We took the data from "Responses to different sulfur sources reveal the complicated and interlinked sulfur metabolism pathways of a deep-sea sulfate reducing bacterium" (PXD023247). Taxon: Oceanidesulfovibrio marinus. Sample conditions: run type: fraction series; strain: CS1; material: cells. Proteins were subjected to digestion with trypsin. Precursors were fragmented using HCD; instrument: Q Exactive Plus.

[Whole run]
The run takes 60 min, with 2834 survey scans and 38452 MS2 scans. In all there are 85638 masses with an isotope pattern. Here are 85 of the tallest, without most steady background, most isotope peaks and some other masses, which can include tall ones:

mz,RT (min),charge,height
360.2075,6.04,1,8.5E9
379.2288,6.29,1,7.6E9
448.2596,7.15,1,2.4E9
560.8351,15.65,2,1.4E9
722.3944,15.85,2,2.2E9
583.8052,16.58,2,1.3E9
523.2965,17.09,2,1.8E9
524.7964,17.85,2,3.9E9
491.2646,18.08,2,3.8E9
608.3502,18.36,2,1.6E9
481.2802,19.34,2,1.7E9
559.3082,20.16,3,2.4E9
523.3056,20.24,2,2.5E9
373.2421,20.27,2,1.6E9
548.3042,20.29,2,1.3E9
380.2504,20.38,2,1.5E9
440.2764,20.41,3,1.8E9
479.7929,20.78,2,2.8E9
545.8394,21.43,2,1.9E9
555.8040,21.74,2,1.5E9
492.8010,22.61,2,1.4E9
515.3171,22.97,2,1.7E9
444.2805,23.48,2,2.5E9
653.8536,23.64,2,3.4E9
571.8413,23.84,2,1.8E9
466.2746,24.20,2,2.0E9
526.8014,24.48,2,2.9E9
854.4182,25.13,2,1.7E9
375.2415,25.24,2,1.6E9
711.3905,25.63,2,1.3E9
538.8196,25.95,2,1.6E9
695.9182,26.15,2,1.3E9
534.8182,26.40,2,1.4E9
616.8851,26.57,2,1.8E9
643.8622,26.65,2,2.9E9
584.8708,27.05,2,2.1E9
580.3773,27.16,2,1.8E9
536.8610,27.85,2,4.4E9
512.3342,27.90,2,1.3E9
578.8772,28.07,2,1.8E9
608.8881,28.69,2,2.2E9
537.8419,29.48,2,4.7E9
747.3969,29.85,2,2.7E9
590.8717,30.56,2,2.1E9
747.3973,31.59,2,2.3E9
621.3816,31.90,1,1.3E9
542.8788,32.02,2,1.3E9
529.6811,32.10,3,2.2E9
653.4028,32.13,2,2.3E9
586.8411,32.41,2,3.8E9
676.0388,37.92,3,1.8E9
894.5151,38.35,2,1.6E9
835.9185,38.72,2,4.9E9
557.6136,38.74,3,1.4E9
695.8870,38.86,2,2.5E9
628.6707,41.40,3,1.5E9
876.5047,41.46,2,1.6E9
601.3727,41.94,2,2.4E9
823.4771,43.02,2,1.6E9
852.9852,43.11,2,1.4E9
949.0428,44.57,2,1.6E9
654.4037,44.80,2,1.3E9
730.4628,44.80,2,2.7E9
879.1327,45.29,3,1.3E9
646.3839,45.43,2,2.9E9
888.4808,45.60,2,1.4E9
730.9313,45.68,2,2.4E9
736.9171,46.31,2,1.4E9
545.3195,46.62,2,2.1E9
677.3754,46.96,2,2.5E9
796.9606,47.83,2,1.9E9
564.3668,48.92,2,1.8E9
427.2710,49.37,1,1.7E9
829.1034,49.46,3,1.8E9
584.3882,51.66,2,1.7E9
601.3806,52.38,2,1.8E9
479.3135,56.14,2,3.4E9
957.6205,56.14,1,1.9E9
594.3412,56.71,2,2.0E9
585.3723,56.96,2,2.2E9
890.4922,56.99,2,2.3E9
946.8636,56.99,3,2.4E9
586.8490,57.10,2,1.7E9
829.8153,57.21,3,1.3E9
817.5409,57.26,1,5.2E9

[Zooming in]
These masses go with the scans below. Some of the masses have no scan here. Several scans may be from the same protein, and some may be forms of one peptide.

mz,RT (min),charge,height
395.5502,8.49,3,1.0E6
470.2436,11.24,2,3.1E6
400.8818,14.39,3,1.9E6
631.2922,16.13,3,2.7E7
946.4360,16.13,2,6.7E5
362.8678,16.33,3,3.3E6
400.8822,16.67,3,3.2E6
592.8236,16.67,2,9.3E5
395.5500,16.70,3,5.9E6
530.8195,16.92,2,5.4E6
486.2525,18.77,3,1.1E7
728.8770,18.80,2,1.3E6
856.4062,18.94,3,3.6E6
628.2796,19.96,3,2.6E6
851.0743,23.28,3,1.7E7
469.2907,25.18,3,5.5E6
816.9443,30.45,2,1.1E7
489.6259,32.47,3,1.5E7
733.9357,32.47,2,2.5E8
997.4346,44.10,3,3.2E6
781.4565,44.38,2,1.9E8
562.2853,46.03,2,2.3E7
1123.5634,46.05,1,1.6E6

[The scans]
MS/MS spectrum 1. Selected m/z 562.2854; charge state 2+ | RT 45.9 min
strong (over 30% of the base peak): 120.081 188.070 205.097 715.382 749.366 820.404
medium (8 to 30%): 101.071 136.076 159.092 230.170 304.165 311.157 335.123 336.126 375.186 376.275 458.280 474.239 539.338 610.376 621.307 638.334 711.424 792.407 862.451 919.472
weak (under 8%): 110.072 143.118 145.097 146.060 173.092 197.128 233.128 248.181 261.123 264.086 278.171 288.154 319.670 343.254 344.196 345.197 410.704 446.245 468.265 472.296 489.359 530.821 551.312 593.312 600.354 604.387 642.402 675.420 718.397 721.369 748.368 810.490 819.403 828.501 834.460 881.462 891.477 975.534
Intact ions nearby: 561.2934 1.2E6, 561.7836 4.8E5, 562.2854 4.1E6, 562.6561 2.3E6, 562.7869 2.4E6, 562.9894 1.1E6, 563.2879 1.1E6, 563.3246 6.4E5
Plausible peptides:
#1 (tmt)-DEFQAVW	99%
Source protein: Peptidoglycan-associated lipoprotein (pal, A0A6P1ZKM3)
What each peak is: 820.404 = b5; 120.081 = imm F; 749.366 = b4; 205.097 = y1; 621.307 = b3; 474.239 = b2; 230.170 = cleaved tag; 101.071 = imm Q; 159.092 = imm W; 919.472 = b6; 792.407 = a5; 304.165 = y2; 721.369 = a4; 891.477 = a6; 345.197 = b1; 593.312 = a3; 446.245 = a2

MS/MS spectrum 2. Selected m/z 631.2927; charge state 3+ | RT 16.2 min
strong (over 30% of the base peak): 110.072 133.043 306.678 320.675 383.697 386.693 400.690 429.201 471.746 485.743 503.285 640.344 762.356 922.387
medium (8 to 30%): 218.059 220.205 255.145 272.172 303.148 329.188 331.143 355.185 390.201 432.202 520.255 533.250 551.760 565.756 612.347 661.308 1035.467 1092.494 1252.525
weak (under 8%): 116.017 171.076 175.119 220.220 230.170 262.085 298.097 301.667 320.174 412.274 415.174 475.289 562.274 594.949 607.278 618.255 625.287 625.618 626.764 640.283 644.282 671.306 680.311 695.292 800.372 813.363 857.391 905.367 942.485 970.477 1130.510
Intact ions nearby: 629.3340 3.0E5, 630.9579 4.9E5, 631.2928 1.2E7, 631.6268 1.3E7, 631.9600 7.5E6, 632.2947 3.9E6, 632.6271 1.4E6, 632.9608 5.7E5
Plausible peptides:
#1 (tmt)-C(cam)LHC(cam)GLC(cam)TQTC(cam)PR	99%
Source protein: 4Fe-4S dicluster domain-containing protein (DQK91_16385, A0A6P1ZD44)
What each peak is: 429.201 = b5^2; 922.387 = y7; 640.344 = b3; 762.356 = y6; 110.072 = imm H; 320.675 = b3^2; 503.285 = b2; 133.043 = imm C(cam); 400.690 = b4^2; 485.743 = b6^2; 1092.494 = y9; 533.250 = y4; 661.308 = y5; 272.172 = y2; 390.201 = b1; 612.347 = a3; 218.059 = C(cam)G internal; 255.145 = y2-NH3; 1252.525 = y10; 331.143 = C(cam)GL internal; 432.202 = y3; 565.756 = b7^2; 1035.467 = y8; 175.119 = y1; 644.282 = y5-NH3; 857.391 = b5; 607.278 = b8-H2O^2; 625.618 = p-NH3^3; 475.289 = a2; 680.311 = b9^2; 230.170 = cleaved tag; 625.287 = p-H2O^3; 970.477 = b6; 905.367 = y7-NH3; 942.485 = a6; 626.764 = y10^2; 415.174 = y3-NH3; 671.306 = b9-H2O^2; 298.097 = HC(cam) internal; 618.255 = y10-NH3^2; 695.292 = y11^2; 262.085 = C(cam)T internal; 800.372 = b4; 1130.510 = b7

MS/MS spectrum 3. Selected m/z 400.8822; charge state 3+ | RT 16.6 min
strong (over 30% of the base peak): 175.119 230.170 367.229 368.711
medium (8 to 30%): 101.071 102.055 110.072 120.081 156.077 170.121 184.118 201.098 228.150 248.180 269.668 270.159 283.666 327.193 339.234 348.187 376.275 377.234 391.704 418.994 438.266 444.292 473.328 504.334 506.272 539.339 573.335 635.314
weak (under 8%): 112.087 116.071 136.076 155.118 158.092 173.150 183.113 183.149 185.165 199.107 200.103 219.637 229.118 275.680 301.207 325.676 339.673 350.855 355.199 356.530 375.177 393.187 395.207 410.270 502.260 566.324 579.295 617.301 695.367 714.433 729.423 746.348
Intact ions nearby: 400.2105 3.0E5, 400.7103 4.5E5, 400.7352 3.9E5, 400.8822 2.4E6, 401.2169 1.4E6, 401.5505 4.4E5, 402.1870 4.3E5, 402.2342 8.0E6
Plausible peptides:
#1 (tmt)-HAQELW(diox)R	90%
Source protein: 4Fe-4S dicluster domain-containing protein (DQK91_16385, A0A6P1ZD44)
What each peak is: 175.119 = y1; 367.229 = b1; 230.170 = cleaved tag; 438.266 = b2; 283.666 = b3^2; 184.118 = b1^2; 101.071 = imm Q; 110.072 = imm H; 339.234 = a1; 348.187 = b4^2; 635.314 = y4; 102.055 = imm E; 506.272 = y3; 158.092 = y1-NH3; 566.324 = b3; 219.637 = b2^2; 695.367 = b4; 339.673 = b4-NH3^2; 746.348 = y5-NH3; 112.087 = imm R-NH3; 393.187 = y2; 375.177 = y2-H2O; 410.270 = a2; 395.207 = p-NH3^3; 617.301 = y4-H2O

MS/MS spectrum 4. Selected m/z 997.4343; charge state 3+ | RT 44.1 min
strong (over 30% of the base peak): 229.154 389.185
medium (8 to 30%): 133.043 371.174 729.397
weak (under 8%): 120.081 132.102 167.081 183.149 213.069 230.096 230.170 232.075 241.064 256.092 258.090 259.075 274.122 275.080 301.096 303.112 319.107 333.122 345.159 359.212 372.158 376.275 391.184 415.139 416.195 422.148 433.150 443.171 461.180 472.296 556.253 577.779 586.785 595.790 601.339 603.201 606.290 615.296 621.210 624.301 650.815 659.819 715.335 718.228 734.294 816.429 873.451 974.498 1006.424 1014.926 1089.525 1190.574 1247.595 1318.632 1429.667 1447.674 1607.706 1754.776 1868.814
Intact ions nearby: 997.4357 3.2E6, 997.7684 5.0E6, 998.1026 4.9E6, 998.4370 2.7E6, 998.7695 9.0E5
Plausible peptides:
#1 (tmt)-ELEQSGTDTGAEC(cam)FNC(cam)GTC(cam)AAIC(cam)PL	99%
Source protein: 4Fe-4S dicluster domain-containing protein (DQK91_16385, A0A6P1ZD44)
What each peak is: 229.154 = y2; 389.185 = y3; 133.043 = imm C(cam); 371.174 = y3-H2O; 729.397 = b4; 1089.525 = b8; 601.339 = b3; 1447.674 = b12; 1318.632 = b11; 303.112 = C(cam)AA internal; 1190.574 = b9; 816.429 = b5; 974.498 = b7; 258.090 = C(cam)P internal; 472.296 = b2; 873.451 = b6; 359.212 = b1; 120.081 = imm F; 1247.595 = b10; 301.096 = C(cam)GT-H2O internal; 274.122 = IC(cam) internal; 422.148 = C(cam)FN internal; 345.159 = AIC(cam) internal; 132.102 = y1; 416.195 = C(cam)AAI internal; 319.107 = C(cam)GT internal; 1607.706 = b13; 232.075 = C(cam)A internal; 275.080 = NC(cam) internal; 230.096 = C(cam)P-CO internal; 1754.776 = b14; 1868.814 = b15; 230.170 = cleaved tag; 1429.667 = b12-H2O; 333.122 = TC(cam)A internal; 433.150 = NC(cam)GT internal

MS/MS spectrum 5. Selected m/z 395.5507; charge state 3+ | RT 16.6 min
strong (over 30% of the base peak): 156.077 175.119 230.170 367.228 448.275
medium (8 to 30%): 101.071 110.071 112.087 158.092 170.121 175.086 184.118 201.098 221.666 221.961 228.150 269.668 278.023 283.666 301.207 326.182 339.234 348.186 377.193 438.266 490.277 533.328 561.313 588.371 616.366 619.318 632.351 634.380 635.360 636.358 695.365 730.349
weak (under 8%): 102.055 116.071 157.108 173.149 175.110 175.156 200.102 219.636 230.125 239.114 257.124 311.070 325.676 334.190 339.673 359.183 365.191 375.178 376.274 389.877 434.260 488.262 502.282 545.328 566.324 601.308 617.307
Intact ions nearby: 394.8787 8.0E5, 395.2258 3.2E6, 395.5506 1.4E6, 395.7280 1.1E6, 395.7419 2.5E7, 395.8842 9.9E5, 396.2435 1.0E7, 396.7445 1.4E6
Relative to scan 3, this peptide measures about 15.99 Da lighter. Shared peaks include scan 3's b1^2, b2, b2^2, b3, b3^2, b4, b4^2 and y1. Moved by the same mass: scan 3's y2 to 377.193, y3 to 490.277, y4 to 619.318.
Plausible peptides:
#1 (tmt)-HAQELW(ox)R	90%
Source protein: 4Fe-4S dicluster domain-containing protein (DQK91_16385, A0A6P1ZD44)
What each peak is: 175.119 = y1; 367.228 = b1; 230.170 = cleaved tag; 110.071 = imm H; 438.266 = b2; 184.118 = b1^2; 283.666 = b3^2; 158.092 = y1-NH3; 490.277 = y3; 101.071 = imm Q; 619.318 = y4; 348.186 = b4^2; 377.193 = y2; 730.349 = y5-NH3; 339.234 = a1; 695.365 = b4; 112.087 = imm R-NH3; 365.191 = y5-H2O^2; 566.324 = b3; 359.183 = y2-H2O; 601.308 = y4-H2O; 200.102 = AQ internal; 389.877 = p-NH3^3; 102.055 = imm E; 157.108 = y1-H2O; 339.673 = b4-NH3^2; 219.636 = b2^2

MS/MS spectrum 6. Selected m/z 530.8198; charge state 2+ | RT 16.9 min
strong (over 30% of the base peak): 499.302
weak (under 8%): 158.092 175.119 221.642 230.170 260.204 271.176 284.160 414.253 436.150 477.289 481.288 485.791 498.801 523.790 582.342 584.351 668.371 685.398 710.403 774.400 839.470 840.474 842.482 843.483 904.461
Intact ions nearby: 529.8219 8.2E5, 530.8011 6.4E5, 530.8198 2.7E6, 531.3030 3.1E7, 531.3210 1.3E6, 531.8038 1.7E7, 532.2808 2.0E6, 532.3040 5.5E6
Plausible peptides:
#1 (tmt)-QSLIQSR	35%
Source protein: Uncharacterized protein (DQK91_00280, A0A6P1ZPB5), if the peptide is right
What each peak is: 175.119 = y1; 230.170 = cleaved tag; 158.092 = y1-NH3; 685.398 = y6-H2O

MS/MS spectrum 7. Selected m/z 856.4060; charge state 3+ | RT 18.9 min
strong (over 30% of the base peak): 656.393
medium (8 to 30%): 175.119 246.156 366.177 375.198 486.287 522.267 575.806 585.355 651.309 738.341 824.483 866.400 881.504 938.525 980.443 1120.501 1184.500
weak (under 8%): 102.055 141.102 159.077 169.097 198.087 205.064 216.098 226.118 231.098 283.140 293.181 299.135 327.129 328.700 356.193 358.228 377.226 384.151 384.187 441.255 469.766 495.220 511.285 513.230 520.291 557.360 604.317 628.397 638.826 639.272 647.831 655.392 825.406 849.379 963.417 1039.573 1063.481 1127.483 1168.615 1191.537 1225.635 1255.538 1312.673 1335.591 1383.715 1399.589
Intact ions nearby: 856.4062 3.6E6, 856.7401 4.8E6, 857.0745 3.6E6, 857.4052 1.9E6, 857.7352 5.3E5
Plausible peptides:
#1 (tmt)-QQVAPAGGTEGSAGM(ox)NQSEFEAR	99%
Source protein: Peptidoglycan-associated lipoprotein (pal, A0A6P1ZKM3)
What each peak is: 656.393 = b4; 585.355 = b3; 246.156 = y2; 738.341 = y6; 824.483 = b6; 522.267 = y4; 1120.501 = y10-CH4SO; 980.443 = y8; 1184.500 = y10; 375.198 = y3; 175.119 = y1; 486.287 = b2; 881.504 = b7; 938.525 = b8; 651.309 = y5; 866.400 = y7; 1168.615 = b10; 1039.573 = b9; 226.118 = PAG internal; 283.140 = PAGG internal; 1255.538 = y11; 198.087 = QS-H2O internal; 1399.589 = y13; 358.228 = b1; 557.360 = a3; 1191.537 = y11-CH4SO; 1335.591 = y13-CH4SO; 513.230 = PAGGTE internal; 384.187 = PAGGT internal; 169.097 = AP internal; 1225.635 = b11; 1127.483 = y9; 1312.673 = b12; 231.098 = TE internal; 849.379 = y7-NH3; 102.055 = imm E; 963.417 = y8-NH3; 1063.481 = y9-CH4SO; 205.064 = GM(ox) internal; 1383.715 = b13; 216.098 = QS internal; 159.077 = GT internal; 628.397 = a4; 141.102 = AP-CO internal

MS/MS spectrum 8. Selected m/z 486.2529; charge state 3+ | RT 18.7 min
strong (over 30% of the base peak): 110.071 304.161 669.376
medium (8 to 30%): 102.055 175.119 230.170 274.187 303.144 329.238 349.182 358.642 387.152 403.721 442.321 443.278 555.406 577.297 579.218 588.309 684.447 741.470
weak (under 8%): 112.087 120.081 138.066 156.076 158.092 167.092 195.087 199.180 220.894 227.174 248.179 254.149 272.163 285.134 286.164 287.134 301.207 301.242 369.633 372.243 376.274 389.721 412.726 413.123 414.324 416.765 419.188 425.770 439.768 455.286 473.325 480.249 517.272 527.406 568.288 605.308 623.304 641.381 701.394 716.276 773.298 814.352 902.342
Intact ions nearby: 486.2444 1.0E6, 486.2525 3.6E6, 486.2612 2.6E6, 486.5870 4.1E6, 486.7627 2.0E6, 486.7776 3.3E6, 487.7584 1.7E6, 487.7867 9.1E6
Plausible peptides:
#1 (tmt)-VLIEGHC(cam)DER	99%
Source protein: Peptidoglycan-associated lipoprotein (pal, A0A6P1ZKM3)
What each peak is: 110.071 = imm H; 304.161 = y2; 442.321 = b2; 579.218 = y4; 175.119 = y1; 555.406 = b3; 741.470 = b5; 358.642 = y5^2; 577.297 = b8^2; 329.238 = b1; 684.447 = b4; 230.170 = cleaved tag; 102.055 = imm E; 387.152 = y6^2; 195.087 = GH internal; 773.298 = y6; 167.092 = GH-CO internal; 158.092 = y1-NH3; 199.180 = LI-CO internal; 419.188 = y3; 902.342 = y7; 439.768 = b6^2; 716.276 = y5; 301.242 = a1; 480.249 = p-H2O^3; 413.123 = HC(cam)D internal; 414.324 = a2; 112.087 = imm R-NH3; 568.288 = b8-H2O^2; 527.406 = a3; 287.134 = y2-NH3; 227.174 = LI internal

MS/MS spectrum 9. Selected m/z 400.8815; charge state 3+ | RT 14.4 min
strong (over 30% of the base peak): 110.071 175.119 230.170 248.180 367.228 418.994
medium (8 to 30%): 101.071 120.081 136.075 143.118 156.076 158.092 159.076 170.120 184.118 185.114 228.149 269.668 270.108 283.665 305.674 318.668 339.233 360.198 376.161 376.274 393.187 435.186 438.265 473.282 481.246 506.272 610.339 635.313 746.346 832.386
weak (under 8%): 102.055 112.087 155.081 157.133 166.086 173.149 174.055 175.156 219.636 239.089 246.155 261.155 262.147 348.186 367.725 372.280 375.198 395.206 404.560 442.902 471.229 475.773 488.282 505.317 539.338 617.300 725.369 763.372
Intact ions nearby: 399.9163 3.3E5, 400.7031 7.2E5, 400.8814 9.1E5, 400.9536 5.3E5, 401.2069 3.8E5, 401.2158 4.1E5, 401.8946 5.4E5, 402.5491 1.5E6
Same precursor as scan 3, but 2 min earlier. Shared peaks include that scan's b2, b2^2, b3^2, b4^2, y1, y2, y3 and y4.
Plausible peptides:
#1 (tmt)-HAQELW(diox)R	90%
Source protein: 4Fe-4S dicluster domain-containing protein (DQK91_16385, A0A6P1ZD44)
What each peak is: 367.228 = b1; 110.071 = imm H; 230.170 = cleaved tag; 175.119 = y1; 184.118 = b1^2; 635.313 = y4; 438.265 = b2; 506.272 = y3; 339.233 = a1; 376.161 = y2-NH3; 101.071 = imm Q; 283.665 = b3^2; 746.346 = y5-NH3; 393.187 = y2; 158.092 = y1-NH3; 395.206 = p-NH3^3; 112.087 = imm R-NH3; 348.186 = b4^2; 102.055 = imm E; 617.300 = y4-H2O; 219.636 = b2^2; 763.372 = y5

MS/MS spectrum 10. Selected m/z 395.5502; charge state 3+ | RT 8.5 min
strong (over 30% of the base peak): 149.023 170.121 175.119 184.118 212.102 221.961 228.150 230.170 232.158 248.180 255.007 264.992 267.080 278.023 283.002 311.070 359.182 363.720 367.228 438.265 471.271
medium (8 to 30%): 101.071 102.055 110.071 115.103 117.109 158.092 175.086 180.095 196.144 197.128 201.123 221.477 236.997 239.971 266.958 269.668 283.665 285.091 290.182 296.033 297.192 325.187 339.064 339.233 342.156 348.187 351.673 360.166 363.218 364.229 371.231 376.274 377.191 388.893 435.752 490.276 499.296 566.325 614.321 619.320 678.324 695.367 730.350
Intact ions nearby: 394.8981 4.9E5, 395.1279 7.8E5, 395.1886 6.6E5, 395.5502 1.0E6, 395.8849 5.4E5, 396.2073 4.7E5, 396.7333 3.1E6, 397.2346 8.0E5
Same precursor as scan 5, but 8 min earlier. Recurring here: scan 5's b3, b3^2, b4, b4^2, y1, y2, y3 and y4.
Plausible peptides:
#1 (tmt)-HAQELW(ox)R	90%
Source protein: 4Fe-4S dicluster domain-containing protein (DQK91_16385, A0A6P1ZD44)
What each peak is: 367.228 = b1; 175.119 = y1; 230.170 = cleaved tag; 184.118 = b1^2; 438.265 = b2; 359.182 = y2-H2O; 110.071 = imm H; 283.665 = b3^2; 619.320 = y4; 490.276 = y3; 101.071 = imm Q; 348.187 = b4^2; 695.367 = b4; 730.350 = y5-NH3; 377.191 = y2; 339.233 = a1; 158.092 = y1-NH3; 102.055 = imm E; 360.166 = y2-NH3; 566.325 = b3

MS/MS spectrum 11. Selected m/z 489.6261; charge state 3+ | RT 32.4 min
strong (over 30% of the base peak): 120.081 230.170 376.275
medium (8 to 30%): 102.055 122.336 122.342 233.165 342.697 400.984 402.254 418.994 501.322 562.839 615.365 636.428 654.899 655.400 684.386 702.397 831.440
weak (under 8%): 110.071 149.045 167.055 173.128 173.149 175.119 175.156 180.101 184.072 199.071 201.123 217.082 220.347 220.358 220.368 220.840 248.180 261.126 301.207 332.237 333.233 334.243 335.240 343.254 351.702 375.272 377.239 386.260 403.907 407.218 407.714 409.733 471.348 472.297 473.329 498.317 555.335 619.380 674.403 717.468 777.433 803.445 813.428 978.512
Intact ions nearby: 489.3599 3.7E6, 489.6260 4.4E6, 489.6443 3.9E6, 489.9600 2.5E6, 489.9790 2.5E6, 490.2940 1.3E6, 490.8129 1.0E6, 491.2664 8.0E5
Plausible peptides:
#1 (tmt)-ATVNSEFIK(tmt)	99%
Source protein: 4Fe-4S dicluster domain-containing protein (DQK91_16385, A0A6P1ZD44)
What each peak is: 376.275 = y1; 120.081 = imm F; 230.170 = cleaved tag; 636.428 = y3; 831.440 = b6; 615.365 = b4; 501.322 = b3; 102.055 = imm E; 402.254 = b2; 702.397 = b5; 684.386 = b5-H2O; 201.123 = TV internal; 199.071 = SE-H2O internal; 217.082 = SE internal; 473.329 = a3; 301.207 = b1; 803.445 = a6; 471.348 = y2-H2O; 173.128 = TV-CO internal; 674.403 = a5; 813.428 = b6-H2O; 978.512 = b7

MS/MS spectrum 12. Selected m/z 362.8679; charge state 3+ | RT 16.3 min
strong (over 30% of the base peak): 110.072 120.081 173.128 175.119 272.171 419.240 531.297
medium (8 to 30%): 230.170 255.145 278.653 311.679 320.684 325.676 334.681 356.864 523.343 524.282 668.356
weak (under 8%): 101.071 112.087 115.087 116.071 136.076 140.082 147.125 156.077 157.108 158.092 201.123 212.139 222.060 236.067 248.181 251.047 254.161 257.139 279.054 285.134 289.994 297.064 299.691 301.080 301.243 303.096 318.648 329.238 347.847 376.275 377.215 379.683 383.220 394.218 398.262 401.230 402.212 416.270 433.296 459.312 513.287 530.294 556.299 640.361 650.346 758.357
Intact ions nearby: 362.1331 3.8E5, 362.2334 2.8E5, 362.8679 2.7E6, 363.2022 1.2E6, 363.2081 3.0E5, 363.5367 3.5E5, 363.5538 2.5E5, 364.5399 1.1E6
Plausible peptides:
#1 (tmt)-VSDHFPR	99%
Source protein: 4Fe-4S dicluster domain-containing protein (DQK91_16385, A0A6P1ZD44)
What each peak is: 110.072 = imm H; 531.297 = b3; 272.171 = y2; 120.081 = imm F; 175.119 = y1; 419.240 = y3; 334.681 = b4^2; 278.653 = y4^2; 356.864 = p-H2O^3; 230.170 = cleaved tag; 255.145 = y2-NH3; 325.676 = b4-H2O^2; 668.356 = b4; 329.238 = b1; 650.346 = b4-H2O; 416.270 = b2; 158.092 = y1-NH3; 556.299 = y4; 301.243 = a1; 112.087 = imm R-NH3; 254.161 = y2-H2O; 257.139 = HF-CO internal; 285.134 = HF internal; 640.361 = a4; 402.212 = y3-NH3; 758.357 = y6; 157.108 = y1-H2O; 398.262 = b2-H2O; 401.230 = y3-H2O; 379.683 = y6^2; 513.287 = b3-H2O

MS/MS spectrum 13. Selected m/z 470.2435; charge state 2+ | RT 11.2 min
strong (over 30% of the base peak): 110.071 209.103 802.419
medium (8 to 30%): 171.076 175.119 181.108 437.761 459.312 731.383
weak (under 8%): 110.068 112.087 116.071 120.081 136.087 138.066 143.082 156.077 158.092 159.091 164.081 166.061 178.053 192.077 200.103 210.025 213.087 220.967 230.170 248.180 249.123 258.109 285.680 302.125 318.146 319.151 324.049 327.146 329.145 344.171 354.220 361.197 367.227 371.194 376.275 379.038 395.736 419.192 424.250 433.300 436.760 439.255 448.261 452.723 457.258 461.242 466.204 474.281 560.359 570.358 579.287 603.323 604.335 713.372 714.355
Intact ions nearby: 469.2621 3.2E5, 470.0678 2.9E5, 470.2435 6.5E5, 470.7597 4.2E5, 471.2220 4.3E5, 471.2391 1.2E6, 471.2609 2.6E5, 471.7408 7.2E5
Plausible peptides:
#1 HAQELWR	99%
Source protein: 4Fe-4S dicluster domain-containing protein (DQK91_16385, A0A6P1ZD44)
What each peak is: 110.071 = imm H; 209.103 = b2; 802.419 = y6; 731.383 = y5; 181.108 = a2; 175.119 = y1; 474.281 = y3; 319.151 = b3-H2O; 603.323 = y4; 159.091 = imm W; 344.171 = y2-NH3; 158.092 = y1-NH3; 714.355 = y5-NH3; 579.287 = b5; 713.372 = y5-H2O; 329.145 = AQE internal; 466.204 = b4; 361.197 = y2; 112.087 = imm R-NH3; 461.242 = p-H2O^2; 200.103 = AQ internal; 371.194 = QEL internal; 258.109 = QE internal; 457.258 = y3-NH3

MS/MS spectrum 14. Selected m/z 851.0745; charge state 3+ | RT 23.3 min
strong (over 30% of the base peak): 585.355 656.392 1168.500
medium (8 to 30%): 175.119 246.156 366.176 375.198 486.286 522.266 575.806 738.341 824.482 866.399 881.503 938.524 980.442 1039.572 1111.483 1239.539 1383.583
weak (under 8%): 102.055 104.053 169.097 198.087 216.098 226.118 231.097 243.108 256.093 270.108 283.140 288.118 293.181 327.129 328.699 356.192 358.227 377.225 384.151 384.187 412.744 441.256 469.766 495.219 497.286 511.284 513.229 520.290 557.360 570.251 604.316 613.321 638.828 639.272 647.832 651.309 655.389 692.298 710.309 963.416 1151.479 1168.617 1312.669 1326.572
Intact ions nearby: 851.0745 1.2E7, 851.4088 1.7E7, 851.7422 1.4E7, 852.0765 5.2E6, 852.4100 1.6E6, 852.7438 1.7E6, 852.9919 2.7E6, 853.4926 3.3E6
Against scan 7, the neutral mass is about 15.99 Da lighter. Shared peaks include that scan's y1, y2, y3, y4, y5, y6, y7 and y8. Shifted by that mass: that scan's y9 to 1111.483, y10 to 1168.500, y11 to 1239.539, y13 to 1383.583.
Plausible peptides:
#1 (tmt)-QQVAPAGGTEGSAGMNQSEFEAR	99%
Source protein: Peptidoglycan-associated lipoprotein (pal, A0A6P1ZKM3)
What each peak is: 656.392 = b4; 1168.500 = y10; 585.355 = b3; 246.156 = y2; 980.442 = y8; 824.482 = b6; 738.341 = y6; 522.266 = y4; 175.119 = y1; 486.286 = b2; 881.503 = b7; 938.524 = b8; 1383.583 = y13; 866.399 = y7; 1111.483 = y9; 1239.539 = y11; 1039.572 = b9; 375.198 = y3; 283.140 = PAGG internal; 226.118 = PAG internal; 651.309 = y5; 198.087 = QS-H2O internal; 358.227 = b1; 384.187 = PAGGT internal; 513.229 = PAGGTE internal; 216.098 = QS internal; 1326.572 = y12; 102.055 = imm E; 169.097 = AP internal; 557.360 = a3; 1168.617 = b10; 231.097 = TE internal; 963.416 = y8-NH3; 1151.479 = y10-NH3; 1312.669 = b12; 243.108 = NQ internal; 288.118 = GTE internal; 104.053 = imm M; 270.108 = GTE-H2O internal; 692.298 = y13^2

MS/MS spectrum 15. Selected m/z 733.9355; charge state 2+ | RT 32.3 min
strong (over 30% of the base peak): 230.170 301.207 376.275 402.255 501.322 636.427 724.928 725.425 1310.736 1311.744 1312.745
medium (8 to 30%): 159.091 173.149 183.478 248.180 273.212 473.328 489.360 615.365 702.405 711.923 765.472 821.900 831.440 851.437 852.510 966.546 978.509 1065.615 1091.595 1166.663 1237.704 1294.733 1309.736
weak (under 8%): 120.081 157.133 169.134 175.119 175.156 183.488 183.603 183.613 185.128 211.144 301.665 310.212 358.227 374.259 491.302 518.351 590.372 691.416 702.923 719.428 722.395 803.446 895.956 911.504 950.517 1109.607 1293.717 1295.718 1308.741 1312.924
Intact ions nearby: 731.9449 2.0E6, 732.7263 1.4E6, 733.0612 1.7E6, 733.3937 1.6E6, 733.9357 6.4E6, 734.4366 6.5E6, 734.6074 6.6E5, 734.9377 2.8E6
The same neutral mass as scan 11, in a different charge state and at about the same time. Recurring here: scan 11's b2, b3, b4, b5, b6, b7, y1 and y3.
Plausible peptides:
#1 (tmt)-ATVNSEFIK(tmt)	99%
Source protein: 4Fe-4S dicluster domain-containing protein (DQK91_16385, A0A6P1ZD44)
What each peak is: 376.275 = y1; 230.170 = cleaved tag; 725.425 = p-NH3^2; 301.207 = b1; 402.255 = b2; 501.322 = b3; 636.427 = y3; 724.928 = p-H2O^2; 831.440 = b6; 966.546 = y6; 273.212 = a1; 978.509 = b7; 1091.595 = b8; 489.360 = y2; 615.365 = b4; 1166.663 = y8; 852.510 = y5; 1065.615 = y7; 765.472 = y4; 473.328 = a3; 702.405 = b5; 374.259 = a2; 803.446 = a6; 950.517 = a7; 120.081 = imm F

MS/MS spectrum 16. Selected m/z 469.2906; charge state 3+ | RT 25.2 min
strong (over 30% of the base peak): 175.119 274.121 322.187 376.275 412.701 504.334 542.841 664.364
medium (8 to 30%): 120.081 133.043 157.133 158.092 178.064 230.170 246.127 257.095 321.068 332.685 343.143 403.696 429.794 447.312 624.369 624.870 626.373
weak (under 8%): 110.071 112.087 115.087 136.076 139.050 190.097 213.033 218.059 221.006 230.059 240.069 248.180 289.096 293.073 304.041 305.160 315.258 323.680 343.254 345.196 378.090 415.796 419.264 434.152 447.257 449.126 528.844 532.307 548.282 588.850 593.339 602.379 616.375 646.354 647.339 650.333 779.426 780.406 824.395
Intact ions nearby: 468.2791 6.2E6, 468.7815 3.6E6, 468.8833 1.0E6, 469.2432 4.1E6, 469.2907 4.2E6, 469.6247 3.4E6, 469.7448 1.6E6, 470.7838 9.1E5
Plausible peptides:
#1 (tmt)-LASK(tmt)PEFR	95%
Source protein: Uncharacterized protein (DQK91_00280, A0A6P1ZPB5)
What each peak is: 322.187 = y2; 175.119 = y1; 542.841 = b6^2; 230.170 = cleaved tag; 429.794 = b4^2; 120.081 = imm F; 158.092 = y1-NH3; 616.375 = b7^2; 532.307 = y7^2; 305.160 = y2-NH3; 343.254 = b1; 112.087 = imm R-NH3; 548.282 = y4; 315.258 = a1

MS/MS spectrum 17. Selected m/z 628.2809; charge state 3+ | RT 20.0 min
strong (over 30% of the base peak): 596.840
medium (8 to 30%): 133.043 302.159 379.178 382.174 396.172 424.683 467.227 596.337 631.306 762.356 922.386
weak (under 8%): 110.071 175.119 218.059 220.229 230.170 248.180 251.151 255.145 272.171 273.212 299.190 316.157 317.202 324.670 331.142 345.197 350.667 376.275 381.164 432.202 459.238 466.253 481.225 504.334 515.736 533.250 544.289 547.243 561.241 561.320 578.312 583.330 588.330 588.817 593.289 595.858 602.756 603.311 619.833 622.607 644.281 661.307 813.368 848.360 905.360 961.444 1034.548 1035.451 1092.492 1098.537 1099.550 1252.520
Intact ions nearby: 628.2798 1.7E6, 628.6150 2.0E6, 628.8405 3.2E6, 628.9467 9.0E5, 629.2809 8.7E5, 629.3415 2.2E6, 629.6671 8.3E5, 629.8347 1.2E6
Against scan 2, the neutral mass is about 9.04 Da lighter. The peaks in common include scan 2's y2, y3, y4, y5, y6, y7, y9 and y10. Shifted by that mass, divided by the ion's charge: that scan's b1 to 381.164, b3 to 631.306, b3^2 to 316.157, b4^2 to 396.172, b5 to 848.360.
Plausible peptides:
#1 (tmt)-C(triox)LHC(cam)GLC(cam)TQTC(cam)PR	90%
Source protein: 4Fe-4S dicluster domain-containing protein (DQK91_16385, A0A6P1ZD44)
What each peak is: 424.683 = b5^2; 922.386 = y7; 762.356 = y6; 631.306 = b3; 133.043 = imm C(cam); 396.172 = b4^2; 533.250 = y4; 316.157 = b3^2; 230.170 = cleaved tag; 661.307 = y5; 481.225 = b6^2; 272.171 = y2; 603.311 = a3; 1092.492 = y9; 175.119 = y1; 255.145 = y2-NH3; 432.202 = y3; 331.142 = C(cam)GL internal; 110.071 = imm H; 561.241 = b7^2; 848.360 = b5; 961.444 = b6; 1252.520 = y10; 622.607 = p-NH3^3; 381.164 = b1; 466.253 = a2; 905.360 = y7-NH3; 602.756 = b8-H2O^2; 644.281 = y5-NH3

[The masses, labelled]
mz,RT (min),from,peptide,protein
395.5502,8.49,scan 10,(tmt)-HAQELW(ox)R,4Fe-4S dicluster domain-containing protein (A0A6P1ZD44)
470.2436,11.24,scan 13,HAQELWR,4Fe-4S dicluster domain-containing protein (A0A6P1ZD44)
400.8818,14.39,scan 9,(tmt)-HAQELW(diox)R,4Fe-4S dicluster domain-containing protein (A0A6P1ZD44)
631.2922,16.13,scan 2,(tmt)-C(cam)LHC(cam)GLC(cam)TQTC(cam)PR,4Fe-4S dicluster domain-containing protein (A0A6P1ZD44)
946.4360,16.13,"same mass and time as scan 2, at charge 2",(tmt)-C(cam)LHC(cam)GLC(cam)TQTC(cam)PR,4Fe-4S dicluster domain-containing protein (A0A6P1ZD44)
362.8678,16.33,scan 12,(tmt)-VSDHFPR,4Fe-4S dicluster domain-containing protein (A0A6P1ZD44)
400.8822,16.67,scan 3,(tmt)-HAQELW(diox)R,4Fe-4S dicluster domain-containing protein (A0A6P1ZD44)
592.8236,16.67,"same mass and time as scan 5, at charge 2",(tmt)-HAQELW(ox)R,4Fe-4S dicluster domain-containing protein (A0A6P1ZD44)
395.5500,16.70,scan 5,(tmt)-HAQELW(ox)R,4Fe-4S dicluster domain-containing protein (A0A6P1ZD44)
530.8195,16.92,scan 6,(tmt)-QSLIQSR (only a guess),"Uncharacterized protein (A0A6P1ZPB5), if the peptide is right"
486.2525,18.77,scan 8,(tmt)-VLIEGHC(cam)DER,pal
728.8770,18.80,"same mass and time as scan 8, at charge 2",(tmt)-VLIEGHC(cam)DER,pal
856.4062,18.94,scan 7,(tmt)-QQVAPAGGTEGSAGM(ox)NQSEFEAR,pal
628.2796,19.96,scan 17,(tmt)-C(triox)LHC(cam)GLC(cam)TQTC(cam)PR,4Fe-4S dicluster domain-containing protein (A0A6P1ZD44)
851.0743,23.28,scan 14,(tmt)-QQVAPAGGTEGSAGMNQSEFEAR,pal
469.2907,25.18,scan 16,(tmt)-LASK(tmt)PEFR,Uncharacterized protein (A0A6P1ZPB5)
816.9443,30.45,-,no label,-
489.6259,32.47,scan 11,(tmt)-ATVNSEFIK(tmt),4Fe-4S dicluster domain-containing protein (A0A6P1ZD44)
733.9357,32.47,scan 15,(tmt)-ATVNSEFIK(tmt),4Fe-4S dicluster domain-containing protein (A0A6P1ZD44)
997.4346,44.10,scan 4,(tmt)-ELEQSGTDTGAEC(cam)FNC(cam)GTC(cam)AAIC(cam)PL,4Fe-4S dicluster domain-containing protein (A0A6P1ZD44)
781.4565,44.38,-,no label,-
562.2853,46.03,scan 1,(tmt)-DEFQAVW,pal
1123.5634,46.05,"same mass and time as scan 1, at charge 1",(tmt)-DEFQAVW,pal

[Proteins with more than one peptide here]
- Scans 1, 7, 8 and 14: 3 peptides of Peptidoglycan-associated lipoprotein (pal, A0A6P1ZKM3). These scans cover residues 26-48, 94-103 and 160-166 of its 166 residues.
- Scans 2, 3, 4, 5, 9, 10, 11, 12, 13, 15 and 17: 5 peptides of 4Fe-4S dicluster domain-containing protein (DQK91_16385, A0A6P1ZD44). These scans cover residues 2-42 and 59-78 of its 100 residues.